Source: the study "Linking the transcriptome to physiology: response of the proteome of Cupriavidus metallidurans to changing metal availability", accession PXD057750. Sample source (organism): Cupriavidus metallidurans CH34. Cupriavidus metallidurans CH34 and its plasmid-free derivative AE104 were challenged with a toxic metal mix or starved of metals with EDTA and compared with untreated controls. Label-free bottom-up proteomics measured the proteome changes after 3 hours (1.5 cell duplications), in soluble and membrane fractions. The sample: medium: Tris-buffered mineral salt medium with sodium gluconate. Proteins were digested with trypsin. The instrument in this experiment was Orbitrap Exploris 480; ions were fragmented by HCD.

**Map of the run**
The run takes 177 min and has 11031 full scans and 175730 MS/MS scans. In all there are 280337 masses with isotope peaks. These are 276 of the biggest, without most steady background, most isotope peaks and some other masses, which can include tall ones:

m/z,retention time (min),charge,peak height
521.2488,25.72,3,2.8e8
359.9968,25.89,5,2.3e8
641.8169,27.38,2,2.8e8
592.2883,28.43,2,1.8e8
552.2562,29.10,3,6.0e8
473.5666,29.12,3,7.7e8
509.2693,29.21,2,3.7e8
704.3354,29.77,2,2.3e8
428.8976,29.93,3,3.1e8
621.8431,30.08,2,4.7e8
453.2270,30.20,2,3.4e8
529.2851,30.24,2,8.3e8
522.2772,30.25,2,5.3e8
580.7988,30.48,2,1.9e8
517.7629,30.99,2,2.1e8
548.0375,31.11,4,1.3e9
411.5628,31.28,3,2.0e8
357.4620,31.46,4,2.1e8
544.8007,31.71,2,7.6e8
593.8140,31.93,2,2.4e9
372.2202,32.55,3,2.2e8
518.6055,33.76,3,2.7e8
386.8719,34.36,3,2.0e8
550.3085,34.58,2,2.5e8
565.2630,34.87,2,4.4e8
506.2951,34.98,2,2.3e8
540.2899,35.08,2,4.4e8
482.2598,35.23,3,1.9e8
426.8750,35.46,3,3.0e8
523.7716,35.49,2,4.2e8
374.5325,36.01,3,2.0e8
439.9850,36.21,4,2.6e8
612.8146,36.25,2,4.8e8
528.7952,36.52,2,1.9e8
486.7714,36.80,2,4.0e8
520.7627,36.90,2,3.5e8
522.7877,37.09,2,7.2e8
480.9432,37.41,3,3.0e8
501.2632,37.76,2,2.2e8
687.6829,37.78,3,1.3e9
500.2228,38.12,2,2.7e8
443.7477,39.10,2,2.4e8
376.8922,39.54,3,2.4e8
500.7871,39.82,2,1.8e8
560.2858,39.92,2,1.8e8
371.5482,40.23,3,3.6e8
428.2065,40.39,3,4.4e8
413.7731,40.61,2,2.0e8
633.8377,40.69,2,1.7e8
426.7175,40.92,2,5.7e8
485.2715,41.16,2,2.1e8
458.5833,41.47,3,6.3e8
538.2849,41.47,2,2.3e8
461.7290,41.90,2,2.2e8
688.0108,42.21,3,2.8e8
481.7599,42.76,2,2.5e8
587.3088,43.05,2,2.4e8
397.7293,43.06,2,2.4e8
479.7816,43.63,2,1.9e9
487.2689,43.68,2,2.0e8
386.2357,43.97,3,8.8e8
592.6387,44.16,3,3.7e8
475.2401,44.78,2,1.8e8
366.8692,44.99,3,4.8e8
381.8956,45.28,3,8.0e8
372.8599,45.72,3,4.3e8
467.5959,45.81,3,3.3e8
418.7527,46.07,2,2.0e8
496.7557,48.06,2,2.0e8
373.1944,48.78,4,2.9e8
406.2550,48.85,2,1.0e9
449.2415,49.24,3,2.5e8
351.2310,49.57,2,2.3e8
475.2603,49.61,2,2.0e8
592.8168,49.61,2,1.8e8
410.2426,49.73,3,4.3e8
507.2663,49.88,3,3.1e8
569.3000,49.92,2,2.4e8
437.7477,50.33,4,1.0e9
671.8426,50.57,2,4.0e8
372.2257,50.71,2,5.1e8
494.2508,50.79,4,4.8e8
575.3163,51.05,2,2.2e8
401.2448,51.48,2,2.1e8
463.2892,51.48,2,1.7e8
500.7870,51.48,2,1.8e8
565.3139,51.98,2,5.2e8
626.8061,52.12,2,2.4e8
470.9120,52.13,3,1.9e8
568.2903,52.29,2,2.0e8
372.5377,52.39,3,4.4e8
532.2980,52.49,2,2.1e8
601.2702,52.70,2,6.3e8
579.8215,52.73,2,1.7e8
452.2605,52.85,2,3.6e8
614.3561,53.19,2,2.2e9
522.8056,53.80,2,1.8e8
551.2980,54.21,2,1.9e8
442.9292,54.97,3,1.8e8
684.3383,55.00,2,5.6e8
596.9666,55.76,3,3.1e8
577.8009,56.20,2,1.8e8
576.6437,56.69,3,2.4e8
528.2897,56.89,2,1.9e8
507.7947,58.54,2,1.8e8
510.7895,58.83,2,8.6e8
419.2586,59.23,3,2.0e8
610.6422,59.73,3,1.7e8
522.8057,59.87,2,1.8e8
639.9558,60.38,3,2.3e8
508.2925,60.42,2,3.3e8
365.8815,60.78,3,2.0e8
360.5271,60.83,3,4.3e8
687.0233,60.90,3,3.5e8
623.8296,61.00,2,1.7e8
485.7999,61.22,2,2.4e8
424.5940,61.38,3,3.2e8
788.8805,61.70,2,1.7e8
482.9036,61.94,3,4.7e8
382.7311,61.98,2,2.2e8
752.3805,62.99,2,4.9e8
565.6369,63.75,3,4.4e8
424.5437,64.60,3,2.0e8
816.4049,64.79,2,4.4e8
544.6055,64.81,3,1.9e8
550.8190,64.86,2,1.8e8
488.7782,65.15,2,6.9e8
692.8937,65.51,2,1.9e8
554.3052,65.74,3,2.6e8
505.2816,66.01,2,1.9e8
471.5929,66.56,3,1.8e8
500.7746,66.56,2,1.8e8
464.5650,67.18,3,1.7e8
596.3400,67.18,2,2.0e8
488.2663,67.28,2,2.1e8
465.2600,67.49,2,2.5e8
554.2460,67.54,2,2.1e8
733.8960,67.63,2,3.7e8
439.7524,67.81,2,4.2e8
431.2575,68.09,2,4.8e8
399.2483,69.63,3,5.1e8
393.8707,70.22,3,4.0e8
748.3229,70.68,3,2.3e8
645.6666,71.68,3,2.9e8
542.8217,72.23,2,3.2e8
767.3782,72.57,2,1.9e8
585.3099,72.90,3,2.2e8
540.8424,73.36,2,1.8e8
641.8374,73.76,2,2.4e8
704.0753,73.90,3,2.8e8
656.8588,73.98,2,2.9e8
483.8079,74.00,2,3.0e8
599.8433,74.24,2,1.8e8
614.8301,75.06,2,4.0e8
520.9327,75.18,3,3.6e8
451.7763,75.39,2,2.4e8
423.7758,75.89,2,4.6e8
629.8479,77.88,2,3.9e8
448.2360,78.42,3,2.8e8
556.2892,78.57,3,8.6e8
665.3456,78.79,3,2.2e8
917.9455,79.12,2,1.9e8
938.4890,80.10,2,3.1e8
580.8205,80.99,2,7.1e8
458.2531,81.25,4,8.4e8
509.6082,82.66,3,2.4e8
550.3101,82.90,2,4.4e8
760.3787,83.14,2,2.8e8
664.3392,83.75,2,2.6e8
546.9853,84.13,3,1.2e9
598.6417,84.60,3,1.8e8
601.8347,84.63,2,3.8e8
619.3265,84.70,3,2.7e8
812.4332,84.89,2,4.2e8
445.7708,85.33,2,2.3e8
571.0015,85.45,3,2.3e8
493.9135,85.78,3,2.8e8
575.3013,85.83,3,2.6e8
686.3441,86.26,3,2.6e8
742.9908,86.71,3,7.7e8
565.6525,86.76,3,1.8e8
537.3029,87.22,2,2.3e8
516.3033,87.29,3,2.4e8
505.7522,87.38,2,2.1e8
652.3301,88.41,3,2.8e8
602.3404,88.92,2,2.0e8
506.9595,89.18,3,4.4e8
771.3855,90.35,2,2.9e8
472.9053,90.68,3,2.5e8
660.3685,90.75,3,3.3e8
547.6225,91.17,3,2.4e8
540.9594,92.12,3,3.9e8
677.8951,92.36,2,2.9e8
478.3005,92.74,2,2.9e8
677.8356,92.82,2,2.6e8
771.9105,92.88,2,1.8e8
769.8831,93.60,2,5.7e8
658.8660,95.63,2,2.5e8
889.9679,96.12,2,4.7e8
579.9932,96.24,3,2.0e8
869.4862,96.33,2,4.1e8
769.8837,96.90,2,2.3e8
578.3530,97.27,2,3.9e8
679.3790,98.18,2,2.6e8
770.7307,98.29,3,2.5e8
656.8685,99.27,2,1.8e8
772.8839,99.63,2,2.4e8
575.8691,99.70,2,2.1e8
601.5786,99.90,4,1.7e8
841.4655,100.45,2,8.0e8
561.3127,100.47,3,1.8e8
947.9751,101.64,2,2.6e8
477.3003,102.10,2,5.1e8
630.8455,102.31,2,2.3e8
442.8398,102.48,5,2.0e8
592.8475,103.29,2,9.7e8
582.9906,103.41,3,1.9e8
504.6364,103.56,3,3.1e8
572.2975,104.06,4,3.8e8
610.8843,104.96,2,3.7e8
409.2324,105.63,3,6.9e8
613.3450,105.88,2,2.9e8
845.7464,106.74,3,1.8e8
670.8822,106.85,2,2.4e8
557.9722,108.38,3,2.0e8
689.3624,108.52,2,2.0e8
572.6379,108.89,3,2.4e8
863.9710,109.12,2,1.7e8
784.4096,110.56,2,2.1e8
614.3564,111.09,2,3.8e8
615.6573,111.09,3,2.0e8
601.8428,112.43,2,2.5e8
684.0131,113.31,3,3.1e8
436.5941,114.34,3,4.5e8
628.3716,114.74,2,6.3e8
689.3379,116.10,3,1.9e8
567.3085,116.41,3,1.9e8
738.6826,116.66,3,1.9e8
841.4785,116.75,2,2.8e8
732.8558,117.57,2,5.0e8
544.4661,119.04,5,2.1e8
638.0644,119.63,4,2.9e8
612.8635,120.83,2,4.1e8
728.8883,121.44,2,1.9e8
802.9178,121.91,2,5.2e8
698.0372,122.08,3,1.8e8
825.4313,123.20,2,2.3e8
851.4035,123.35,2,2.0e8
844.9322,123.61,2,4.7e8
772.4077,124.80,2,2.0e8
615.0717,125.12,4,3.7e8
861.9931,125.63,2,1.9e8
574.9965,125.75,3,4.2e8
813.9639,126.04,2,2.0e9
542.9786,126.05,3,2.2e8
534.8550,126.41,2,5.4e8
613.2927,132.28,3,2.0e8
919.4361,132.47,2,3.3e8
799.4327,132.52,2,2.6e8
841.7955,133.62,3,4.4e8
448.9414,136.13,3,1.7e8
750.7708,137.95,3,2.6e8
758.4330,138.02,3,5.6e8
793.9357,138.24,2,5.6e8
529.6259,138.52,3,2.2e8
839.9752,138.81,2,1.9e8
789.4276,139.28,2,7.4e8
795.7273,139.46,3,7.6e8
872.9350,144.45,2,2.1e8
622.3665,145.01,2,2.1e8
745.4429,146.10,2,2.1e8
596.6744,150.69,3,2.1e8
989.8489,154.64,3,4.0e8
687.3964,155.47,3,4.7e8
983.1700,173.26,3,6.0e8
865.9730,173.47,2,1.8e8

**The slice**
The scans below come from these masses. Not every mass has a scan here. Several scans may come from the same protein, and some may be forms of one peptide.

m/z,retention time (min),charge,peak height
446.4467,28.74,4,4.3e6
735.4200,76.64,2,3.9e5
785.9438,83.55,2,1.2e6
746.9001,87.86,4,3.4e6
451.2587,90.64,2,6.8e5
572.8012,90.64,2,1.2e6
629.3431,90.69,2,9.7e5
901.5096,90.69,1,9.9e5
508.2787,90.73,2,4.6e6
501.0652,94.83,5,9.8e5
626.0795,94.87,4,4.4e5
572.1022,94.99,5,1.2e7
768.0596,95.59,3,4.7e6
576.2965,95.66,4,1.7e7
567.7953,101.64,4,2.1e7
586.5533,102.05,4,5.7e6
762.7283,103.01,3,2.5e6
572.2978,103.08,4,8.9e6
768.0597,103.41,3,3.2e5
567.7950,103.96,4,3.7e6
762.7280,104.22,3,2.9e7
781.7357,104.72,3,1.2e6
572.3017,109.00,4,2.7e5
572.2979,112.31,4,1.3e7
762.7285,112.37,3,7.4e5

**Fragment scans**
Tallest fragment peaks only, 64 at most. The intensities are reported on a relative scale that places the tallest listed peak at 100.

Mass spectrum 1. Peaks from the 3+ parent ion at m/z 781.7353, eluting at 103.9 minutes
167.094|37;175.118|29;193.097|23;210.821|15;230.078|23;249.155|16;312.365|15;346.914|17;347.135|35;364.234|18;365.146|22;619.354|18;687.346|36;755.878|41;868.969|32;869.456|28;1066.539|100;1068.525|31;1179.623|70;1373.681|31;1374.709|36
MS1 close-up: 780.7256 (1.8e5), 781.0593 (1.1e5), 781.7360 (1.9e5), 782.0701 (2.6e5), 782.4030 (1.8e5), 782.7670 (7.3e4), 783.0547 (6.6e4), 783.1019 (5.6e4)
Proposed peptide: GDGYTILIHH[Carbamidomethyl]IGMSTAPALYR
Probability correct: 35%
Could also be: -
Source protein: Extra-cytoplasmic Solute Receptor (bug, Q1LS60), if the peptide is right
Interpreted peaks:
175.118: y1
230.078: b3
364.234: internal-LIH
619.354: y5
687.346: y12²⁺
755.878: y13²⁺
868.969: y15²⁺
1066.539: y10
1179.623: y11
1373.681: y12

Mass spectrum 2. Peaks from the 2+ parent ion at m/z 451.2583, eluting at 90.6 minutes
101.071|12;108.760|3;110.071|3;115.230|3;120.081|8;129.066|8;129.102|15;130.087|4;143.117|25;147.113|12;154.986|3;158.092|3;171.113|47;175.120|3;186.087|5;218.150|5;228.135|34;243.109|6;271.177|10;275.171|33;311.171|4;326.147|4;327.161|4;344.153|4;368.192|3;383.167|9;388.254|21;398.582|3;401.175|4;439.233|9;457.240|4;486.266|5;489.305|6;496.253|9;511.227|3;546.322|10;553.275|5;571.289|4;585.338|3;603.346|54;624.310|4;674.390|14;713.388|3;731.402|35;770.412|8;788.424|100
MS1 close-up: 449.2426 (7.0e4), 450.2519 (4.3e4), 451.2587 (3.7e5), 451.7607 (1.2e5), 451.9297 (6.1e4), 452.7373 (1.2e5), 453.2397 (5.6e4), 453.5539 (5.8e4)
Proposed peptide: LGGAGGTIGAK
Probability correct: 99%
Could also be: -
Source protein: Extra-cytoplasmic Solute Receptor (bug, Q1LS60)
Interpreted peaks:
101.071: internal-GA-CO
129.066: internal-GA
129.102: y1-H2O
130.087: y1-NH3
143.117: a2
147.113: y1
171.113: b2
186.087: internal-GGA
218.150: y2
228.135: b3
243.109: internal-GGAG
275.171: y3
388.254: y4
489.305: y5
496.253: b7-H2O
546.322: y6
585.338: y7-H2O
603.346: y7
674.390: y8
713.388: y9-H2O
731.402: y9
770.412: y10-H2O
788.424: y10

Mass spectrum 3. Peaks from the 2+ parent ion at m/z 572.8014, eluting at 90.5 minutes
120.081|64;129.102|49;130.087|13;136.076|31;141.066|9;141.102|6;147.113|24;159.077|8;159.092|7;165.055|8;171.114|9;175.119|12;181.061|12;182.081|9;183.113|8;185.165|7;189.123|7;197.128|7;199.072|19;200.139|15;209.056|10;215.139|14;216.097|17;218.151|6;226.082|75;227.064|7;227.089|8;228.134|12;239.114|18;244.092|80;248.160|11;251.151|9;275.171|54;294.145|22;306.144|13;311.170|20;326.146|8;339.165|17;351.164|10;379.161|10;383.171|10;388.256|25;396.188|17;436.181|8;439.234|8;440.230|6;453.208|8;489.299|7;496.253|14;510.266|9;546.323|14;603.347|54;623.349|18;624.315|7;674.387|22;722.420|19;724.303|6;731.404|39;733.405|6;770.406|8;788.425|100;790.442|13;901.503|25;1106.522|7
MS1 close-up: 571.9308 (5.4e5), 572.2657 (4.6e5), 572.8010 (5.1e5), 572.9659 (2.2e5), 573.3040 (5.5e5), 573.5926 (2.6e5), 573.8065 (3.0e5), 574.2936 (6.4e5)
Relative to scan 2, this peptide measures about 243.09 Da heavier. The two peak together, so the shorter may have broken off the longer in the ion source. Recurring here: scan 2's y3, y4, y5, y6, y7, y8, y9 and y10.
Proposed peptide: ENLGGAGGTIGAK
Probability correct: 99%
Could also be: -
Source protein: Extra-cytoplasmic Solute Receptor (bug, Q1LS60)
Interpreted peaks:
129.102: y1-H2O
130.087: y1-NH3
141.066: internal-GT-H2O
147.113: y1
159.077: internal-GT
171.114: internal-LG
197.128: internal-TI-H2O
200.139: y2-H2O
215.139: internal-TI
216.097: a2
218.151: y2
226.082: b2-H2O
227.064: b2-NH3
228.134: internal-NL
244.092: b2
275.171: y3
339.165: b3-H2O
388.256: y4
396.188: b4-H2O
453.208: b5-H2O
489.299: y5
546.323: y6
603.347: y7
674.387: y8
731.404: y9
770.406: y10-H2O
788.425: y10
901.503: y11

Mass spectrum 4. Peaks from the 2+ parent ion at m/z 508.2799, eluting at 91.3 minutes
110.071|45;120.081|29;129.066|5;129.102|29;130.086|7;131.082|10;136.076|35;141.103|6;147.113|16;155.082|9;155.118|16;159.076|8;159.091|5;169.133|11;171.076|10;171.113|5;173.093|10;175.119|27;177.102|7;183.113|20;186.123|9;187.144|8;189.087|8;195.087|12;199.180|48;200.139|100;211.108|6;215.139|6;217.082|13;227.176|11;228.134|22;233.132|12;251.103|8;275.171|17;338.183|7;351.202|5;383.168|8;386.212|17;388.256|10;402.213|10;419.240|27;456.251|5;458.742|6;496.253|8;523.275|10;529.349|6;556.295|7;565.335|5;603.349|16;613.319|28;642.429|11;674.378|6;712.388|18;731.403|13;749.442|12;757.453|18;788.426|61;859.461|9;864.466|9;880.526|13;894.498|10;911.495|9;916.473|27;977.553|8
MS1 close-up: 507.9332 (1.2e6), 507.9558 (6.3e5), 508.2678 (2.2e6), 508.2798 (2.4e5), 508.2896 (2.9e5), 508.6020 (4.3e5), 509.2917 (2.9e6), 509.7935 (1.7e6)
Compared with scan 2, this peptide measures about 114.04 Da heavier. Shared peaks include that scan's y1, y3, y4, y7, y8, y9 and y10.
Proposed peptide: NLGGAGGTIGAK
Probability correct: 99%
Could also be: -
Source protein: Extra-cytoplasmic Solute Receptor (bug, Q1LS60)
Interpreted peaks:
129.102: y1-H2O
130.086: y1-NH3
147.113: y1
200.139: a2
211.108: b2-NH3
228.134: b2
275.171: y3
388.256: y4
603.349: y7
674.378: y8
731.403: y9
788.426: y10

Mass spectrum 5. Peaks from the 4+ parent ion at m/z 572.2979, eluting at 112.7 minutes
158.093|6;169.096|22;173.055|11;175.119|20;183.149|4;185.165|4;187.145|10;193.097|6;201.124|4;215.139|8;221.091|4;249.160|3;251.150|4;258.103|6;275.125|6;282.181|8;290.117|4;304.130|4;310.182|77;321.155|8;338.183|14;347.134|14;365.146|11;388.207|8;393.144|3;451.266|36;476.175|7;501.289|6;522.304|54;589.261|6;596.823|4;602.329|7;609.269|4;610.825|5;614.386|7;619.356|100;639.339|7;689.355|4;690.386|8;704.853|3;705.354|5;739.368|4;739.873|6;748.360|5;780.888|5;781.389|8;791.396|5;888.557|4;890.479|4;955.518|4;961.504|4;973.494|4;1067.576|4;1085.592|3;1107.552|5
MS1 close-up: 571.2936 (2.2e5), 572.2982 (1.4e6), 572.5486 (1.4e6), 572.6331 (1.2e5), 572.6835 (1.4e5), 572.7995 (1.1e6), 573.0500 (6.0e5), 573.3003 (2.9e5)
Proposed peptide: GDGYTILIHHIGMSTAPALYR
Probability correct: 99%
Could also be: -
Source protein: Extra-cytoplasmic Solute Receptor (bug, Q1LS60)
Interpreted peaks:
158.093: y1-NH3
169.096: internal-AP
173.055: b2
175.119: y1
187.145: internal-TI-CO
193.097: internal-GY-CO
215.139: internal-TI
221.091: internal-GY
251.150: internal-IH
275.125: internal-HH
282.181: internal-PAL
310.182: y5²⁺
321.155: y2-NH3
338.183: y2
365.146: a4
388.207: internal-IHH
393.144: b4
451.266: y3
476.175: b5-H2O
501.289: internal-LIHH
522.304: y4
589.261: b6-H2O
602.329: y5-NH3
610.825: b11²⁺
619.356: y5
639.339: b12²⁺
690.386: y6
704.853: b13²⁺
705.354: b13²⁺ M+1
739.368: b14-H2O²⁺
739.873: b14-H2O²⁺ M+1
1107.552: b10

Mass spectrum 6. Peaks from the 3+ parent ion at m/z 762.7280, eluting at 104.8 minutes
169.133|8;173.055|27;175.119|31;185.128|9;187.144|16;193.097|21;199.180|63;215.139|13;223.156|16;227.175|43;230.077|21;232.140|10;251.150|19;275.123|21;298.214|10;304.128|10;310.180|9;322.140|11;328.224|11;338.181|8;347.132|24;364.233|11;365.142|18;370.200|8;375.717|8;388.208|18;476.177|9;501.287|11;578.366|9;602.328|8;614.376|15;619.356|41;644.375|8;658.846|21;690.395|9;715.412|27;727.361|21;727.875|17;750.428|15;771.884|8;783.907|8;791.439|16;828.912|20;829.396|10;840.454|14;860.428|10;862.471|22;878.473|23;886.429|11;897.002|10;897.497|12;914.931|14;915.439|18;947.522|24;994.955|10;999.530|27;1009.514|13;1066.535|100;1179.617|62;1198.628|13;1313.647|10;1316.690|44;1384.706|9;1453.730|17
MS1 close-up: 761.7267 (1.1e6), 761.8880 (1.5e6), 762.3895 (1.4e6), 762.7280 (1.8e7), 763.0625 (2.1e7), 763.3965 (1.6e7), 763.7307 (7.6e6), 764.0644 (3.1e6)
Same neutral mass as scan 5, at another charge, but 8 min earlier. The peaks in common include scan 5's b2, y1, y2, y5, y5²⁺ and y6.
Proposed peptide: GDGYTILIHHIGMSTAPALYR
Probability correct: 99%
Could also be: -
Source protein: Extra-cytoplasmic Solute Receptor (bug, Q1LS60)
Interpreted peaks:
173.055: b2
175.119: y1
185.128: internal-AL
187.144: internal-TI-CO
199.180: internal-IL-CO
215.139: internal-TI
223.156: internal-IH-CO
227.175: internal-IL
230.077: b3
251.150: internal-IH
275.123: internal-HH
304.128: internal-GYT-H2O
310.180: y5²⁺
322.140: internal-GYT
328.224: internal-TIL
338.181: y2
364.233: internal-LIH
388.208: internal-IHH
476.177: b5-H2O
602.328: y5-NH3
619.356: y5
658.846: y12²⁺
690.395: y6
783.907: y14²⁺
791.439: y7
840.454: y15²⁺
878.473: y8
897.002: y16²⁺
897.497: y16²⁺ M+1
947.522: y17²⁺
1009.514: y9
1066.535: y10
1179.617: y11
1316.690: y12
1453.730: y13

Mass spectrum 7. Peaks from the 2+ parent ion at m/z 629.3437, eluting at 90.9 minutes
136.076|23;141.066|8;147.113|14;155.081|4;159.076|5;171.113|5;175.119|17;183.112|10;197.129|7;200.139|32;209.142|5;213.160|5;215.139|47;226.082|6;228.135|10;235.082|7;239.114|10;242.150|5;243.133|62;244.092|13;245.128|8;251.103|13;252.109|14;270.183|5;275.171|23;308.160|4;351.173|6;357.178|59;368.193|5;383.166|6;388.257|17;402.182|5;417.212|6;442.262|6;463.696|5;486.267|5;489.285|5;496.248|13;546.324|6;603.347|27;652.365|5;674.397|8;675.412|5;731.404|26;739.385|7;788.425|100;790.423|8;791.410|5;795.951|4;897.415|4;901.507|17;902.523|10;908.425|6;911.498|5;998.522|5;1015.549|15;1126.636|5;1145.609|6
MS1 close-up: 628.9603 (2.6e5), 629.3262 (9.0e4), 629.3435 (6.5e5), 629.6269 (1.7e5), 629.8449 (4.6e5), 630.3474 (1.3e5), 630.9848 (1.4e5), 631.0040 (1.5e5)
Relative to scan 3, this peptide measures about 113.08 Da heavier. Shared peaks include that scan's y1, y3, y4, y6, y7, y9, y10 and y11. Shifted by that mass: that scan's b2 to 357.178 (b3 here).
Proposed peptide: IENLGGAGGTIGAK
Probability correct: 99%
Could also be: -
Source protein: Extra-cytoplasmic Solute Receptor (bug, Q1LS60)
Interpreted peaks:
141.066: internal-GT-H2O
147.113: y1
159.076: internal-GT
171.113: internal-LG
200.139: y2-H2O
215.139: a2
226.082: internal-EN-H2O
228.135: internal-NL
242.150: internal-IGA
243.133: b2
244.092: internal-EN
275.171: y3
357.178: b3
388.257: y4
546.324: y6
603.347: y7
731.404: y9
788.425: y10
901.507: y11
998.522: y12-NH3
1015.549: y12

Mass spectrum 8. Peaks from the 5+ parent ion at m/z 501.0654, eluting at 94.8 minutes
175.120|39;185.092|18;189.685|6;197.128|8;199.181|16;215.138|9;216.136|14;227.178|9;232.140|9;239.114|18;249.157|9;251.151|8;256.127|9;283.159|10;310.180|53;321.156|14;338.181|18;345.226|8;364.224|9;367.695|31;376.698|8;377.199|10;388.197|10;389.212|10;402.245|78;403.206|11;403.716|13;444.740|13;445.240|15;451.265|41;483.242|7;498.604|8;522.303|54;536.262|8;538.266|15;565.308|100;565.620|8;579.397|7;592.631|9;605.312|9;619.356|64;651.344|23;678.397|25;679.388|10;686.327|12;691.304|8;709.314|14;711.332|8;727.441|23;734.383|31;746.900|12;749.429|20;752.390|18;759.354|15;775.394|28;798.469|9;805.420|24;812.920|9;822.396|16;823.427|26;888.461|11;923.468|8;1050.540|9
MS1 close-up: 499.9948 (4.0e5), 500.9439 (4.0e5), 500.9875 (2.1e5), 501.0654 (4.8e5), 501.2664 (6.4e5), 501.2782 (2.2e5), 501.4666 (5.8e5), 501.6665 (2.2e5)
Against scan 5, this peptide measures about 215.13 Da heavier. Recurring here: that scan's y1, y2, y3, y4, y5 and y5²⁺. Moved by the same mass, divided by the ion's charge: that scan's b12²⁺ to 746.900 (b14²⁺ here).
Proposed peptide: SKGDGYTILIHHIGMSTAPALYR
Probability correct: 90%
Could also be: -
Source protein: Extra-cytoplasmic Solute Receptor (bug, Q1LS60)
Interpreted peaks:
175.120: y1
216.136: b2
256.127: b3-NH3
310.180: y5²⁺
321.156: y2-NH3
338.181: y2
451.265: y3
522.303: y4
619.356: y5
691.304: b7-H2O
709.314: b7
746.900: b14²⁺
775.394: y14-NH3²⁺
805.420: y22³⁺
822.396: b8

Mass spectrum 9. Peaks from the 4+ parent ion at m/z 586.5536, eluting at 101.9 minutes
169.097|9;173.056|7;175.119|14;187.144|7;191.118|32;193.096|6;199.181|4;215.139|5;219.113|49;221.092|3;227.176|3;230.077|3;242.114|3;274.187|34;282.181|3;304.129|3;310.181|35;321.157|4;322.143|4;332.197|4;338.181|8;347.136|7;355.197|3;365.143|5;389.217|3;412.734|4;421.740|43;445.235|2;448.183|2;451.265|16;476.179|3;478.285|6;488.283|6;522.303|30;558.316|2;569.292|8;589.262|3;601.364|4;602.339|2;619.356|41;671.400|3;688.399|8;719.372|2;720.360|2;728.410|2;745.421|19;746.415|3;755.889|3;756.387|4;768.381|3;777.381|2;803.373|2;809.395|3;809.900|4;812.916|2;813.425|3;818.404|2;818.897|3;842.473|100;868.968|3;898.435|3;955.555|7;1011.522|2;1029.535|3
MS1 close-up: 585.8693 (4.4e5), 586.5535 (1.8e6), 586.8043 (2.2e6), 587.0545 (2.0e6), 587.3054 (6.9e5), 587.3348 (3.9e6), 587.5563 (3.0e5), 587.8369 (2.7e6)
Proposed peptide: GDGYTILIHH[Carbamidomethyl]IGMSTAPALYR
Probability correct: 25%
Could also be: GDGYTILIH[Carbamidomethyl]HIGMSTAPALYR (confidence 25%); GDGYTILIHHIGM[Carbamidomethyl]STAPALYR (confidence 15%)
Positional isomers that this scan does not fully resolve.
Source protein: Extra-cytoplasmic Solute Receptor (bug, Q1LS60), if the peptide is right
Interpreted peaks for the first candidate:
173.056: b2
175.119: y1
230.077: b3
282.181: internal-PAL
310.181: y5²⁺
321.157: y2-NH3
338.181: y2
451.265: y3
476.179: b5-H2O
522.303: y4
558.316: internal-LIHH[Carbamidomethyl]
589.262: b6-H2O
619.356: y5
720.360: b7
755.889: y13²⁺
756.387: y13²⁺ M+1
818.404: b15-H2O²⁺
868.968: y15²⁺

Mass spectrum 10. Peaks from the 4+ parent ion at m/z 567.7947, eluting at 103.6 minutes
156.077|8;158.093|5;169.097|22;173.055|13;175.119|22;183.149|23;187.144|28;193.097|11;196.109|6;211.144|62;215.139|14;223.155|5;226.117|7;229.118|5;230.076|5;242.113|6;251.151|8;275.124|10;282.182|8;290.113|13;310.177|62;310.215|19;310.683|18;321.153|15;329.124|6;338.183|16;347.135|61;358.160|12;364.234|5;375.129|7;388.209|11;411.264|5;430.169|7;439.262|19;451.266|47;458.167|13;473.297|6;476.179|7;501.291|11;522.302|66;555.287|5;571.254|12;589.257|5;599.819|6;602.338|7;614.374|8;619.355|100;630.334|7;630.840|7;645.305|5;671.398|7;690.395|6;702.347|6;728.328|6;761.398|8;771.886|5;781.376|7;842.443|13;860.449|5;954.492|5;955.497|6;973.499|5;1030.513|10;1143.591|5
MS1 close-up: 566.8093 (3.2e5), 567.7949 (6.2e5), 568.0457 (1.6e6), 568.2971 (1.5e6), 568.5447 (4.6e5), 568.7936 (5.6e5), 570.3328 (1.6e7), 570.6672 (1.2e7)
Compared with scan 6, the neutral mass is about 18.01 Da lighter. Shared peaks include scan 6's b2, b3, y1, y2, y5, y5²⁺ and y6.
Proposed peptide: GDGYT[Dehydrated]ILIHHIGMSTAPALYR
Probability correct: 80%
Could also be: -
Source protein: Extra-cytoplasmic Solute Receptor (bug, Q1LS60), if the peptide is right
Interpreted peaks:
158.093: y1-NH3
169.097: internal-AP
173.055: b2
175.119: y1
223.155: internal-IH-CO
230.076: b3
251.151: internal-IH
275.124: internal-HH
282.182: internal-PAL
310.177: y5²⁺
310.215: internal-T[Dehydrated]IL
321.153: y2-NH3
338.183: y2
364.234: internal-LIH
375.129: b4-H2O
388.209: internal-IHH
451.266: y3
458.167: b5-H2O
476.179: b5
501.291: internal-LIHH
522.302: y4
571.254: b6-H2O
589.257: b6
602.338: y5-NH3
619.355: y5
630.334: b12²⁺
630.840: b12²⁺ M+1
690.395: y6
702.347: b7
860.449: y8-H2O

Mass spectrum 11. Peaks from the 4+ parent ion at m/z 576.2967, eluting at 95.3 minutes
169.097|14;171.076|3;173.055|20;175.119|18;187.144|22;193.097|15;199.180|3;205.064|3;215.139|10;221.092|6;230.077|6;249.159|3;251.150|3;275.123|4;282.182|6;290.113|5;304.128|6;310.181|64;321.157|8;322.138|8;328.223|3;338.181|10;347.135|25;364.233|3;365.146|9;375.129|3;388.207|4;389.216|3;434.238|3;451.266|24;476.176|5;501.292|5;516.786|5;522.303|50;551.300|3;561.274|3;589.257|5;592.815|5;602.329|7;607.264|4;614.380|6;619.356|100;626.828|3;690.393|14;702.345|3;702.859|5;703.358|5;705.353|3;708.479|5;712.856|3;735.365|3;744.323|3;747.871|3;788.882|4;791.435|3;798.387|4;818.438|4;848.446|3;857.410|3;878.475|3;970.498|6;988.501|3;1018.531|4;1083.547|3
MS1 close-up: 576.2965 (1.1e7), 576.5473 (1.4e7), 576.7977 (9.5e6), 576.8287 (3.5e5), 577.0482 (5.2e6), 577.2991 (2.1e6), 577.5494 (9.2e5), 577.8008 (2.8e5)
Relative to scan 5, this peptide measures about 16.00 Da heavier. Shared peaks include that scan's b2, y1, y2, y3, y4, y5, y5²⁺ and y6. Shifted by that mass, divided by the ion's charge: that scan's b13²⁺ to 712.856.
Proposed peptide: GDGYTILIHHIGM[Oxidation]STAPALYR
Probability correct: 99%
Could also be: -
Source protein: Extra-cytoplasmic Solute Receptor (bug, Q1LS60)
Interpreted peaks:
169.097: internal-AP
173.055: b2
175.119: y1
187.144: internal-TI-CO
193.097: internal-GY-CO
205.064: internal-GM[Oxidation]
215.139: internal-TI
221.092: internal-GY
230.077: b3
251.150: internal-IH
275.123: internal-HH
282.182: internal-PAL
304.128: internal-GYT-H2O
310.181: y5²⁺
321.157: y2-NH3
322.138: internal-GYT
328.223: internal-TIL
338.181: y2
364.233: internal-LIH
375.129: b4-H2O
388.207: internal-IHH
434.238: y3-NH3
451.266: y3
476.176: b5-H2O
501.292: internal-LIHH
522.303: y4
589.257: b6-H2O
602.329: y5-NH3
619.356: y5
690.393: y6
702.345: b7-H2O
712.856: b13²⁺
735.365: y13²⁺
791.435: y7
848.446: y15²⁺
878.475: y8
970.498: b9
1018.531: y10-CH4SO

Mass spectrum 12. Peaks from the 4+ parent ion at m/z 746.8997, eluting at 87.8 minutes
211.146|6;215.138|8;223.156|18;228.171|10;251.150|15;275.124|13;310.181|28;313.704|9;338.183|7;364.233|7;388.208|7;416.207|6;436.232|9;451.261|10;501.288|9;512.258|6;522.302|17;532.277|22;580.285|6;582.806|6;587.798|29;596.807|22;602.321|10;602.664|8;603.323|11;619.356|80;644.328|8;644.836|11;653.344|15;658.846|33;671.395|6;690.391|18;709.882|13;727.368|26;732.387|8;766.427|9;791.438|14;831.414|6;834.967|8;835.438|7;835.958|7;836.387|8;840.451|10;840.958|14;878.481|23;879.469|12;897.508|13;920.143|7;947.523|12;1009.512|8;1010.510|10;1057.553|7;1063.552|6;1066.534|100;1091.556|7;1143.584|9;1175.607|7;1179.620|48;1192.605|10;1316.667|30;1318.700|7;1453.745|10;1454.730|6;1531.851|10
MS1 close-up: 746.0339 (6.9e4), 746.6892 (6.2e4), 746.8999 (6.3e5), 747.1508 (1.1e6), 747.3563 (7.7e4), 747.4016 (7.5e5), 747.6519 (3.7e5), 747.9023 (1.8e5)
Against scan 8, this peptide measures about 483.28 Da heavier. Recurring here: that scan's y2, y3, y4, y5 and y5²⁺. Moved by the same mass: that scan's b7 to 1192.605 (b11 here).
Proposed peptide: KVAQSK[Carbamidomethyl]GDGYTILIHHIGMSTAPALYR
Probability correct: 60%
Could also be: K[Carbamidomethyl]VAQSKGDGYTILIHHIGMSTAPALYR (confidence 5%)
Positional isomers that this scan does not fully resolve.
Source protein: Extra-cytoplasmic Solute Receptor (bug, Q1LS60), if the peptide is right
Interpreted peaks for the first candidate:
211.146: b2-NH3
215.138: internal-TI
223.156: internal-IH-CO
228.171: b2
251.150: internal-IH
275.124: internal-HH
310.181: y5²⁺
338.183: y2
364.233: internal-LIH
388.208: internal-IHH
436.232: b8²⁺
451.261: y3
522.302: y4
587.798: b11-H2O²⁺
596.807: b11²⁺
602.321: y5-NH3
602.664: b16³⁺
619.356: y5
644.328: b12-H2O²⁺
644.836: b12-NH3²⁺
653.344: b12²⁺
658.846: y12²⁺
690.391: y6
709.882: b13²⁺
727.368: y13²⁺
766.427: b14²⁺
791.438: y7
834.967: b15²⁺
840.451: y15²⁺
840.958: y15²⁺ M+1
878.481: y8
947.523: y17²⁺
1009.512: y9
1010.510: y9 M+1
1057.553: y19²⁺
1063.552: a10
1066.534: y10
1091.556: b10
1143.584: y21²⁺
1179.620: y11
1192.605: b11
1316.667: y12
1453.745: y13
1531.851: b14

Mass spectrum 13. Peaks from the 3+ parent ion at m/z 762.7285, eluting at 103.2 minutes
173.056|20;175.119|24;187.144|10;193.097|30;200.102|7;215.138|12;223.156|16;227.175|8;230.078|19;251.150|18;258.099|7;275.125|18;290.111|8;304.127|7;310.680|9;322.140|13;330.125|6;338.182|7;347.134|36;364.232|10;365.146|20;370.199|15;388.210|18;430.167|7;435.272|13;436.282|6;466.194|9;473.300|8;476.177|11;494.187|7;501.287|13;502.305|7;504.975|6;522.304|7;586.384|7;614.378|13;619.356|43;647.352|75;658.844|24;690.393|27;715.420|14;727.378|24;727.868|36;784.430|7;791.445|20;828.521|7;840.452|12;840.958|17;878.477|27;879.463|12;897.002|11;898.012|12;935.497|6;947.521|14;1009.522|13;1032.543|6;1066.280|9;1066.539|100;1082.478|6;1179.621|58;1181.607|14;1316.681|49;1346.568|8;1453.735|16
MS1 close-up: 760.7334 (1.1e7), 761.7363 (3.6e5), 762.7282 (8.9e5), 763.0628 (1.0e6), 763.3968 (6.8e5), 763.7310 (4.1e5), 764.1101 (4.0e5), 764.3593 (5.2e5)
The same neutral mass as scan 5, at another charge, but 9 min earlier. Shared peaks include that scan's b2, y1, y2, y4, y5 and y6.
Proposed peptide: GDGYTILIHHIGMSTAPALYR
Probability correct: 99%
Could also be: -
Source protein: Extra-cytoplasmic Solute Receptor (bug, Q1LS60)
Interpreted peaks:
173.056: b2
175.119: y1
187.144: internal-TI-CO
215.138: internal-TI
223.156: internal-IH-CO
227.175: internal-IL
230.078: b3
251.150: internal-IH
275.125: internal-HH
304.127: internal-GYT-H2O
322.140: internal-GYT
338.182: y2
388.210: internal-IHH
466.194: a5
476.177: b5-H2O
494.187: b5
522.304: y4
619.356: y5
658.844: y12²⁺
690.393: y6
727.378: y13²⁺
791.445: y7
840.452: y15²⁺
840.958: y15²⁺ M+1
878.477: y8
897.002: y16²⁺
947.521: y17²⁺
1009.522: y9
1066.539: y10
1179.621: y11
1316.681: y12
1453.735: y13

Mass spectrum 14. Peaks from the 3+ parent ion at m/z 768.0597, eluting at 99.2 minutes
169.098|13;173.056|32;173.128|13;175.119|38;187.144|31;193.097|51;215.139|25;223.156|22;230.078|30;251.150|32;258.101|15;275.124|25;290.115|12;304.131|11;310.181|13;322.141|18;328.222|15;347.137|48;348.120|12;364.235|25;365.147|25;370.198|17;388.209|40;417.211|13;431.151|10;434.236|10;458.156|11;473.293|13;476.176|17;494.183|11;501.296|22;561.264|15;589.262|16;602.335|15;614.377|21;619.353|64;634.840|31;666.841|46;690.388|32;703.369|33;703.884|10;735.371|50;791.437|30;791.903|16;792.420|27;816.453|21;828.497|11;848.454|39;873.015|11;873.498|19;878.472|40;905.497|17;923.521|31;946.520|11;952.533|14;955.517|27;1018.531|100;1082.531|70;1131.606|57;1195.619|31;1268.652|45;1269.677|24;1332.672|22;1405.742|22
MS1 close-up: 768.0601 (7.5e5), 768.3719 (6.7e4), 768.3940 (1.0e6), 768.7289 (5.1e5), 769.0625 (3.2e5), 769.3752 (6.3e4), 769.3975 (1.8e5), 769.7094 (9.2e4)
The same neutral mass as scan 11, at another charge, but 4 min later. Shared peaks include that scan's y1, y5, y5²⁺, y6, y7, y8, y13²⁺ and y15²⁺.
Proposed peptide: GDGYTILIHHIGM[Oxidation]STAPALYR
Probability correct: 99%
Could also be: -
Source protein: Extra-cytoplasmic Solute Receptor (bug, Q1LS60)
Interpreted peaks:
173.056: b2
175.119: y1
230.078: b3
304.131: internal-GYT-H2O
310.181: y5²⁺
322.141: internal-GYT
328.222: internal-TIL
364.235: internal-LIH
388.209: internal-IHH
434.236: y3-NH3
476.176: b5-H2O
494.183: b5
501.296: internal-LIHH
589.262: b6-H2O
602.335: y5-NH3
619.353: y5
634.840: y12-CH4SO²⁺
666.841: y12²⁺
690.388: y6
703.369: y13-CH4SO²⁺
735.371: y13²⁺
791.437: y7
791.903: y14²⁺
816.453: y15-CH4SO²⁺
848.454: y15²⁺
878.472: y8
923.521: y17-CH4SO²⁺
946.520: y17-H2O²⁺
955.517: y17²⁺
1018.531: y10-CH4SO
1082.531: y10
1195.619: y11
1332.672: y12

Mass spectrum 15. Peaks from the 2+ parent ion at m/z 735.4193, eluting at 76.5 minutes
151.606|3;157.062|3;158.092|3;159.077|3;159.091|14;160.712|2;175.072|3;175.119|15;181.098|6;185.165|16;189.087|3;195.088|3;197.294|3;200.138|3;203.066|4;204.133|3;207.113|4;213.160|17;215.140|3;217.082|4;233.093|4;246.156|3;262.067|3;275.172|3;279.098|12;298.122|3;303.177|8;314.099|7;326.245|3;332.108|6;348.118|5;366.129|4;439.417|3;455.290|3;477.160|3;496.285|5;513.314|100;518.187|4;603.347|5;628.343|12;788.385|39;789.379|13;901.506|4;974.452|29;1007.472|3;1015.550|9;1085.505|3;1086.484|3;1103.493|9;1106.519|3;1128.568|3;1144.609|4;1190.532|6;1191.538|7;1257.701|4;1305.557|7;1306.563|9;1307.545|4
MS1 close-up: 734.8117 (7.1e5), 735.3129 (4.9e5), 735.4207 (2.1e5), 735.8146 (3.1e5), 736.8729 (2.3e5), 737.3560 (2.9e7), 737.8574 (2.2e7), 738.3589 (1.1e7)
Relative to scan 7, this peptide measures about 212.15 Da heavier. Recurring here: that scan's y3, y7, y11 and y12. Shifted by that mass: scan 7's b2 to 455.290 (b4 here).
Proposed peptide: IVIENLGGAGGTIGAK
Probability correct: 85%
Could also be: -
Source protein: Extra-cytoplasmic Solute Receptor (bug, Q1LS60)
Interpreted peaks:
185.165: a2
200.138: y2-H2O
213.160: b2
275.172: y3
326.245: b3
455.290: b4
603.347: y7
901.506: y11
1015.550: y12
1144.609: y13
1257.701: y14

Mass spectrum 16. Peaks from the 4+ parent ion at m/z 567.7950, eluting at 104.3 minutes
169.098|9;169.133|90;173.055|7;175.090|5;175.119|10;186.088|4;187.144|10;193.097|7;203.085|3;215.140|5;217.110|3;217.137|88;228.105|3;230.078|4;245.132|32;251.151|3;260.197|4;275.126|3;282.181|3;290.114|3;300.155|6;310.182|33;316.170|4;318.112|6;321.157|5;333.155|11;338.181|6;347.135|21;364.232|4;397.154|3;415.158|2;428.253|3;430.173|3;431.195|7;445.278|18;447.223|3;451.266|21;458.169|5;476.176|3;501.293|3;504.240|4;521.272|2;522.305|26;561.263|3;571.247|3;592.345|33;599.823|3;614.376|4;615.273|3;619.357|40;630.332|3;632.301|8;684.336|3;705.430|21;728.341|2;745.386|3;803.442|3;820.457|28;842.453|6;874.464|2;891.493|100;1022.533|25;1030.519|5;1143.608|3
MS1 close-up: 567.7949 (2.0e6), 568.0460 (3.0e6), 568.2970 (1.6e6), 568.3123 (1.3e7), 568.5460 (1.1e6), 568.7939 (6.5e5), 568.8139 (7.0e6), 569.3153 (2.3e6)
Proposed peptide: GDGYT[Dehydrated]ILIHHIGMSTAPALYR
Probability correct: 35%
Could also be: -
Source protein: Extra-cytoplasmic Solute Receptor (bug, Q1LS60), if the peptide is right
Interpreted peaks:
173.055: b2
175.119: y1
230.078: b3
282.181: internal-PAL
310.182: y5²⁺
321.157: y2-NH3
338.181: y2
364.232: internal-LIH
451.266: y3
458.169: b5-H2O
476.176: b5
501.293: internal-LIHH
522.305: y4
571.247: b6-H2O
619.357: y5
630.332: b12²⁺
684.336: b7-H2O

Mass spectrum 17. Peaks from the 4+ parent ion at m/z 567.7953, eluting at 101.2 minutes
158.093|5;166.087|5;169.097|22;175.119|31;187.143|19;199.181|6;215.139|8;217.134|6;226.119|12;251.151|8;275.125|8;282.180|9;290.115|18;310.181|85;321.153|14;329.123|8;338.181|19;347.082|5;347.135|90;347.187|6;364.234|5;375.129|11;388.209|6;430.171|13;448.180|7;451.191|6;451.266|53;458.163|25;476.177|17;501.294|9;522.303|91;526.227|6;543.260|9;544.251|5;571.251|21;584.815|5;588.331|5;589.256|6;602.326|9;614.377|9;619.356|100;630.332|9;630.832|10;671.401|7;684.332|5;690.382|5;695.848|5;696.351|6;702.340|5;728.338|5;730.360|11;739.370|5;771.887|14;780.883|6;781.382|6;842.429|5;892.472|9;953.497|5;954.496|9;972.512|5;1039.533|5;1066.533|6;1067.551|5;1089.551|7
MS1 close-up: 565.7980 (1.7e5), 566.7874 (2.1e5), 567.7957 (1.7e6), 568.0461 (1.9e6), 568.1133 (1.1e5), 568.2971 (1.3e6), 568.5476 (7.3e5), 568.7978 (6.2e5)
Proposed peptide: GD[Dehydrated]GYTILIHHIGMSTAPALYR
Probability correct: 50%
Could also be: GDGYT[Dehydrated]ILIHHIGMSTAPALYR (confidence 40%)
Positional isomers that this scan does not fully resolve.
Source protein: Extra-cytoplasmic Solute Receptor (bug, Q1LS60)
Interpreted peaks for the first candidate:
158.093: y1-NH3
169.097: internal-AP
175.119: y1
187.143: internal-TI-CO
215.139: internal-TI
251.151: internal-IH
275.125: internal-HH
282.180: internal-PAL
310.181: y5²⁺
321.153: y2-NH3
338.181: y2
347.135: a4
364.234: internal-LIH
375.129: b4
388.209: internal-IHH
448.180: a5
451.266: y3
458.163: b5-H2O
476.177: b5
501.294: internal-LIHH
522.303: y4
571.251: b6-H2O
589.256: b6
602.326: y5-NH3
619.356: y5
630.332: b12²⁺
630.832: b12²⁺ M+1
684.332: b7-H2O
690.382: y6
695.848: b13²⁺
696.351: b13²⁺ M+1
702.340: b7
730.360: b14-H2O²⁺
739.370: b14²⁺
780.883: b15-H2O²⁺
781.382: b15-H2O²⁺ M+1
1066.533: y10
1089.551: b10

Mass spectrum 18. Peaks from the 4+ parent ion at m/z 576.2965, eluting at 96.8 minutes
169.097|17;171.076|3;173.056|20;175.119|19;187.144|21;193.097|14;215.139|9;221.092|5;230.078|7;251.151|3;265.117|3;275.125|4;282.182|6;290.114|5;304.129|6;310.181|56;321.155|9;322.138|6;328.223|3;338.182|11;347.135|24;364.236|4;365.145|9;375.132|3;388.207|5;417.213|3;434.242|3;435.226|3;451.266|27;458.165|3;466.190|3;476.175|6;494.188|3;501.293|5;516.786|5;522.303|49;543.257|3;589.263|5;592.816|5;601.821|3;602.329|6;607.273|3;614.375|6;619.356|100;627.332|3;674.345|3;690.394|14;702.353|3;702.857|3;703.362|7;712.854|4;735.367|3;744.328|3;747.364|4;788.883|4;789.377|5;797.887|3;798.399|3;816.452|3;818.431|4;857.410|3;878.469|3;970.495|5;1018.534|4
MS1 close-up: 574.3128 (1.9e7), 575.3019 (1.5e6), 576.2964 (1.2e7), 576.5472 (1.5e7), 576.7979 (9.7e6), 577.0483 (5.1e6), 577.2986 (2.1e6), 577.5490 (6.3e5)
The same neutral mass as scan 14, at another charge, but 2 min earlier. Shared peaks include scan 14's b3, b5, y1, y5, y5²⁺, y6, y8 and y13²⁺.
Proposed peptide: GDGYTILIHHIGM[Oxidation]STAPALYR
Probability correct: 99%
Could also be: -
Source protein: Extra-cytoplasmic Solute Receptor (bug, Q1LS60)
Interpreted peaks:
169.097: internal-AP
173.056: b2
175.119: y1
187.144: internal-TI-CO
193.097: internal-GY-CO
215.139: internal-TI
221.092: internal-GY
230.078: b3
251.151: internal-IH
265.117: internal-YT
275.125: internal-HH
282.182: internal-PAL
304.129: internal-GYT-H2O
310.181: y5²⁺
321.155: y2-NH3
322.138: internal-GYT
328.223: internal-TIL
338.182: y2
364.236: internal-LIH
375.132: b4-H2O
388.207: internal-IHH
434.242: y3-NH3
435.226: internal-GYTI
451.266: y3
466.190: a5
476.175: b5-H2O
494.188: b5
501.293: internal-LIHH
522.303: y4
589.263: b6-H2O
601.821: b11-H2O²⁺
602.329: y5-NH3
607.273: b6
619.356: y5
690.394: y6
712.854: b13²⁺
735.367: y13²⁺
747.364: b14-H2O²⁺
797.887: b15-H2O²⁺
878.469: y8
970.495: b9
1018.534: y10-CH4SO

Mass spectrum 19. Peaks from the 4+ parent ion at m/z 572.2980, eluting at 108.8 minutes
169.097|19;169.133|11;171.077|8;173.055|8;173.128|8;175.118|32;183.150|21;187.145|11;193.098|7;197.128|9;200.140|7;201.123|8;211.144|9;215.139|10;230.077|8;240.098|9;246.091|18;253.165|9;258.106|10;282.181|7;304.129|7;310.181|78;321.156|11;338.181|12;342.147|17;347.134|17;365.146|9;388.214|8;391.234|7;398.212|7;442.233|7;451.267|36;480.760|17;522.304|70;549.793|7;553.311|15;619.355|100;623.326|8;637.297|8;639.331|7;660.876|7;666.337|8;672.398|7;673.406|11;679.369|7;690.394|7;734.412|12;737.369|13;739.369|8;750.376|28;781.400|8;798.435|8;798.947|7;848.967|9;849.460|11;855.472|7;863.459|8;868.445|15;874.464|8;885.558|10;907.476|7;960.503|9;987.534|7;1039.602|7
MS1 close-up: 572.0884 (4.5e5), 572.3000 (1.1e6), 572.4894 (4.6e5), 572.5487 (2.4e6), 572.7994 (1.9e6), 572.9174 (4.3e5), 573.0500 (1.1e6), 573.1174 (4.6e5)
The same precursor as scan 5, but 4 min earlier. Shared peaks include scan 5's b12²⁺, y1, y2, y3, y4, y5, y5²⁺ and y6.
Proposed peptide: GDGYTILIHHIGMSTAPALYR
Probability correct: 90%
Could also be: -
Source protein: Extra-cytoplasmic Solute Receptor (bug, Q1LS60)
Interpreted peaks:
169.097: internal-AP
173.055: b2
175.118: y1
187.145: internal-TI-CO
197.128: internal-TI-H2O
215.139: internal-TI
230.077: b3
282.181: internal-PAL
310.181: y5²⁺
321.156: y2-NH3
338.181: y2
451.267: y3
522.304: y4
619.355: y5
639.331: b12²⁺
690.394: y6
739.369: b14-H2O²⁺

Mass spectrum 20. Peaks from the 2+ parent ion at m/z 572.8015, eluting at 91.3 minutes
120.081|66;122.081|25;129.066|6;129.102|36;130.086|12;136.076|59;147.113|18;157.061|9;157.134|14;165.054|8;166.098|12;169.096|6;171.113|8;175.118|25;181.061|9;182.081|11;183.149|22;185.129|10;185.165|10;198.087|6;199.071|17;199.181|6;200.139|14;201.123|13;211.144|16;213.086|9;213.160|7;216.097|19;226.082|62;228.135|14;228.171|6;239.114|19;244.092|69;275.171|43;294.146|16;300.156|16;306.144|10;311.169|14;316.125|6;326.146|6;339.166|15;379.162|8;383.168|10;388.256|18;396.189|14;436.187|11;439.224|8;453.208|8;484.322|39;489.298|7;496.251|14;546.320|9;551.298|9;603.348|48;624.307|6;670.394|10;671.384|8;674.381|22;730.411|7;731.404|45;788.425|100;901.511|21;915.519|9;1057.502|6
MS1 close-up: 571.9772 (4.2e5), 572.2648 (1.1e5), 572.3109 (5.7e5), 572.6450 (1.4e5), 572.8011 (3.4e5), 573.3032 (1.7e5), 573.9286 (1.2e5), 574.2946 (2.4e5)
Same precursor as scan 3. The peaks in common include scan 3's y4, y5, y6, y7, y8, y9, y10 and y11.
Proposed peptide: ENLGGAGGTIGAK
Probability correct: 99%
Could also be: -
Source protein: Extra-cytoplasmic Solute Receptor (bug, Q1LS60)
Interpreted peaks:
129.066: internal-GA
129.102: y1-H2O
130.086: y1-NH3
147.113: y1
171.113: internal-LG
200.139: y2-H2O
201.123: y2-NH3
216.097: a2
226.082: b2-H2O
228.135: internal-NL
244.092: b2
275.171: y3
339.166: b3-H2O
388.256: y4
396.189: b4-H2O
453.208: b5-H2O
489.298: y5
546.320: y6
603.348: y7
674.381: y8
731.404: y9
788.425: y10
901.511: y11

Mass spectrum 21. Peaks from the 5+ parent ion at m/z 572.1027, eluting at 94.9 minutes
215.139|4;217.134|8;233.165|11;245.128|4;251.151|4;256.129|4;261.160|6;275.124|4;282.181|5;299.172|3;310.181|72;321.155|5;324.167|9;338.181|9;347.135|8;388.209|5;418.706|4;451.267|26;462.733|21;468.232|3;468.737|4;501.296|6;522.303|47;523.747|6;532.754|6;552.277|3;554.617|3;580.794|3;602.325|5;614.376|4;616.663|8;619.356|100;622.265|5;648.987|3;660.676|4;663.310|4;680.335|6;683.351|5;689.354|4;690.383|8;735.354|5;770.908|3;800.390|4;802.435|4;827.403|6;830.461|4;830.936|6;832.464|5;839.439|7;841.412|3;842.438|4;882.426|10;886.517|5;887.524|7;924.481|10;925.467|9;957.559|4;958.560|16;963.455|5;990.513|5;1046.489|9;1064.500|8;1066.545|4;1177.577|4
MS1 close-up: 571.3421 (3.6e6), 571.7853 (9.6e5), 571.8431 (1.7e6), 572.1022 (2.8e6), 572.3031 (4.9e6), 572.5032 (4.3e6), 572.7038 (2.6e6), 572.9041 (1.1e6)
Compared with scan 8, the neutral mass is about 355.19 Da heavier. The peaks in common include that scan's y2, y3, y4, y5 and y5²⁺. Shifted by that mass: that scan's b7 to 1064.500 (b10 here), b8 to 1177.577 (b11 here).
Proposed peptide: VAQSK[Carbamidomethyl]GDGYTILIHHIGMSTAPALYR
Probability correct: 50%
Could also be: [Carbamidomethyl]-VAQSKGDGYTILIHHIGMSTAPALYR (confidence 15%)
Positional isomers that this scan does not fully resolve.
Source protein: Extra-cytoplasmic Solute Receptor (bug, Q1LS60), if the peptide is right
Interpreted peaks for the first candidate:
215.139: internal-TI
251.151: internal-IH
275.124: internal-HH
282.181: internal-PAL
299.172: b3
310.181: y5²⁺
321.155: y2-NH3
338.181: y2
388.209: internal-IHH
451.267: y3
501.296: internal-LIHH
522.303: y4
523.747: b10-H2O²⁺
532.754: b10²⁺
602.325: y5-NH3
616.663: b17³⁺
619.356: y5
689.354: b19³⁺
770.908: b14²⁺
800.390: b8
839.439: b15²⁺
963.455: b9
1046.489: b10-H2O
1064.500: b10
1177.577: b11

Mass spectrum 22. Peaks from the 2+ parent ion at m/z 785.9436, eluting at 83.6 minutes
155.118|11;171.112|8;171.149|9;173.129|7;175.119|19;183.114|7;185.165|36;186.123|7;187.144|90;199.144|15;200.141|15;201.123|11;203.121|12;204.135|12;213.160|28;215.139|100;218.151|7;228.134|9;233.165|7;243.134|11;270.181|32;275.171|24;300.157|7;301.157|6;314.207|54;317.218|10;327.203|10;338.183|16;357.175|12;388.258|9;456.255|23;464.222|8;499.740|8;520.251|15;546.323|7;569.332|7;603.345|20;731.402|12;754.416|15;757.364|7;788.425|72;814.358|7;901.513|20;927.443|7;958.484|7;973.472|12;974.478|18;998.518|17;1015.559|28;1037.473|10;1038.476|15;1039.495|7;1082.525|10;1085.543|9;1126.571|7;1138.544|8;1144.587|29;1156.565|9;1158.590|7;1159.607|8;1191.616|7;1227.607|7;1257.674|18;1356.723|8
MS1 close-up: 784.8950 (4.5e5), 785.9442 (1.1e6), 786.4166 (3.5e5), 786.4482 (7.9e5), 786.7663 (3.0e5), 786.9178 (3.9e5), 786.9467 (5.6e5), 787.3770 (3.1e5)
Relative to scan 15, this peptide measures about 101.05 Da heavier. Recurring here: scan 15's y3, y7, y11, y12, y13 and y14. Shifted by that mass: that scan's b2 to 314.207 (b3 here).
Proposed peptide: TIVIENLGGAGGTIGAK
Probability correct: 99%
Could also be: -
Source protein: Extra-cytoplasmic Solute Receptor (bug, Q1LS60)
Interpreted peaks:
171.112: internal-LG
185.165: internal-IV-CO
187.144: a2
200.141: y2-H2O
201.123: y2-NH3
213.160: internal-IV
215.139: b2
218.151: y2
228.134: internal-NL
243.134: internal-IE
275.171: y3
314.207: b3
357.175: internal-IEN
388.258: y4
546.323: y6
603.345: y7
731.402: y9
788.425: y10
901.513: y11
998.518: y12-NH3
1015.559: y12
1126.571: y13-H2O
1144.587: y13
1257.674: y14

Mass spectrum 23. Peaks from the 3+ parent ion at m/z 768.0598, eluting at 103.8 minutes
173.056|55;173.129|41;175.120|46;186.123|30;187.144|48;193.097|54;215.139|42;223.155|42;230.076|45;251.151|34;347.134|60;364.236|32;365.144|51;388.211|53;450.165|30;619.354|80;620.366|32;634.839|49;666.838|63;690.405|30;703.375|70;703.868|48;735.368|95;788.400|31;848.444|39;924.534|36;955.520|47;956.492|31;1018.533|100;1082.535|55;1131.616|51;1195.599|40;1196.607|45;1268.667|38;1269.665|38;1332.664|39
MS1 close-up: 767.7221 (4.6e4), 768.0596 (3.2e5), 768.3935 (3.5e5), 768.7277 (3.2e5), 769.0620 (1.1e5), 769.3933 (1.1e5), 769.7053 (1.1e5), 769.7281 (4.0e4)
Same neutral mass as scan 11, at another charge, but 9 min later. The peaks in common include that scan's b2, b3, y1, y5, y6, y13²⁺ and y15²⁺.
Proposed peptide: GDGYTILIHHIGM[Oxidation]STAPALYR
Probability correct: 99%
Could also be: -
Source protein: Extra-cytoplasmic Solute Receptor (bug, Q1LS60)
Interpreted peaks:
173.056: b2
175.120: y1
230.076: b3
364.236: internal-LIH
388.211: internal-IHH
619.354: y5
634.839: y12-CH4SO²⁺
666.838: y12²⁺
690.405: y6
735.368: y13²⁺
848.444: y15²⁺
955.520: y17²⁺
1018.533: y10-CH4SO
1082.535: y10
1131.616: y11-CH4SO
1195.599: y11
1196.607: y11 M+1
1268.667: y12-CH4SO
1269.665: y12-CH4SO M+1
1332.664: y12

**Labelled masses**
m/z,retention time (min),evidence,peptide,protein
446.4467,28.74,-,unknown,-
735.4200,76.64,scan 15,IVIENLGGAGGTIGAK,bug
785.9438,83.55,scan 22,TIVIENLGGAGGTIGAK,bug
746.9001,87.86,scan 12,KVAQSK[Carbamidomethyl]GDGYTILIHHIGMSTAPALYR (uncertain),"bug, if the peptide is right"
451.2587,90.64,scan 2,LGGAGGTIGAK,bug
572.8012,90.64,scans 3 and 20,ENLGGAGGTIGAK,bug
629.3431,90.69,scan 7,IENLGGAGGTIGAK,bug
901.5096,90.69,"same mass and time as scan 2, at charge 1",LGGAGGTIGAK,bug
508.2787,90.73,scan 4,NLGGAGGTIGAK,bug
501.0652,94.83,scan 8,SKGDGYTILIHHIGMSTAPALYR,bug
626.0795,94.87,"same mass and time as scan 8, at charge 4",SKGDGYTILIHHIGMSTAPALYR,bug
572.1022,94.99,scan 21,VAQSK[Carbamidomethyl]GDGYTILIHHIGMSTAPALYR (uncertain),"bug, if the peptide is right"
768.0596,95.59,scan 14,GDGYTILIHHIGM[Oxidation]STAPALYR,bug
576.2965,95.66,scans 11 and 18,GDGYTILIHHIGM[Oxidation]STAPALYR,bug
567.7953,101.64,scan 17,GD[Dehydrated]GYTILIHHIGMSTAPALYR (site uncertain),bug
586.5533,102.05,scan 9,GDGYTILIHH[Carbamidomethyl]IGMSTAPALYR (only a guess),"bug, if the peptide is right"
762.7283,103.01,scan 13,GDGYTILIHHIGMSTAPALYR,bug
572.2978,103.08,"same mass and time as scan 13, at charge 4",GDGYTILIHHIGMSTAPALYR,bug
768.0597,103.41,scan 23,GDGYTILIHHIGM[Oxidation]STAPALYR,bug
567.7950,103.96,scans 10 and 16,GDGYT[Dehydrated]ILIHHIGMSTAPALYR (uncertain),"bug, if the peptide is right"
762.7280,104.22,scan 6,GDGYTILIHHIGMSTAPALYR,bug
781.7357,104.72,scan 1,GDGYTILIHH[Carbamidomethyl]IGMSTAPALYR (only a guess),"bug, if the peptide is right"
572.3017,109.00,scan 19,GDGYTILIHHIGMSTAPALYR,bug
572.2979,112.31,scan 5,GDGYTILIHHIGMSTAPALYR,bug
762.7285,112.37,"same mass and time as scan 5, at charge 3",GDGYTILIHHIGMSTAPALYR,bug

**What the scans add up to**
- Scans 2, 3, 4, 5, 6, 7, 8, 11, 13, 14, 15, 17, 18, 19, 20, 22 and 23: 8 peptides of Extra-cytoplasmic Solute Receptor (bug, Q1LS60). These scans cover residues 64-80 and 85-107 of its 328 residues. Scans 1, 9, 10, 12, 16 and 21 may belong here too.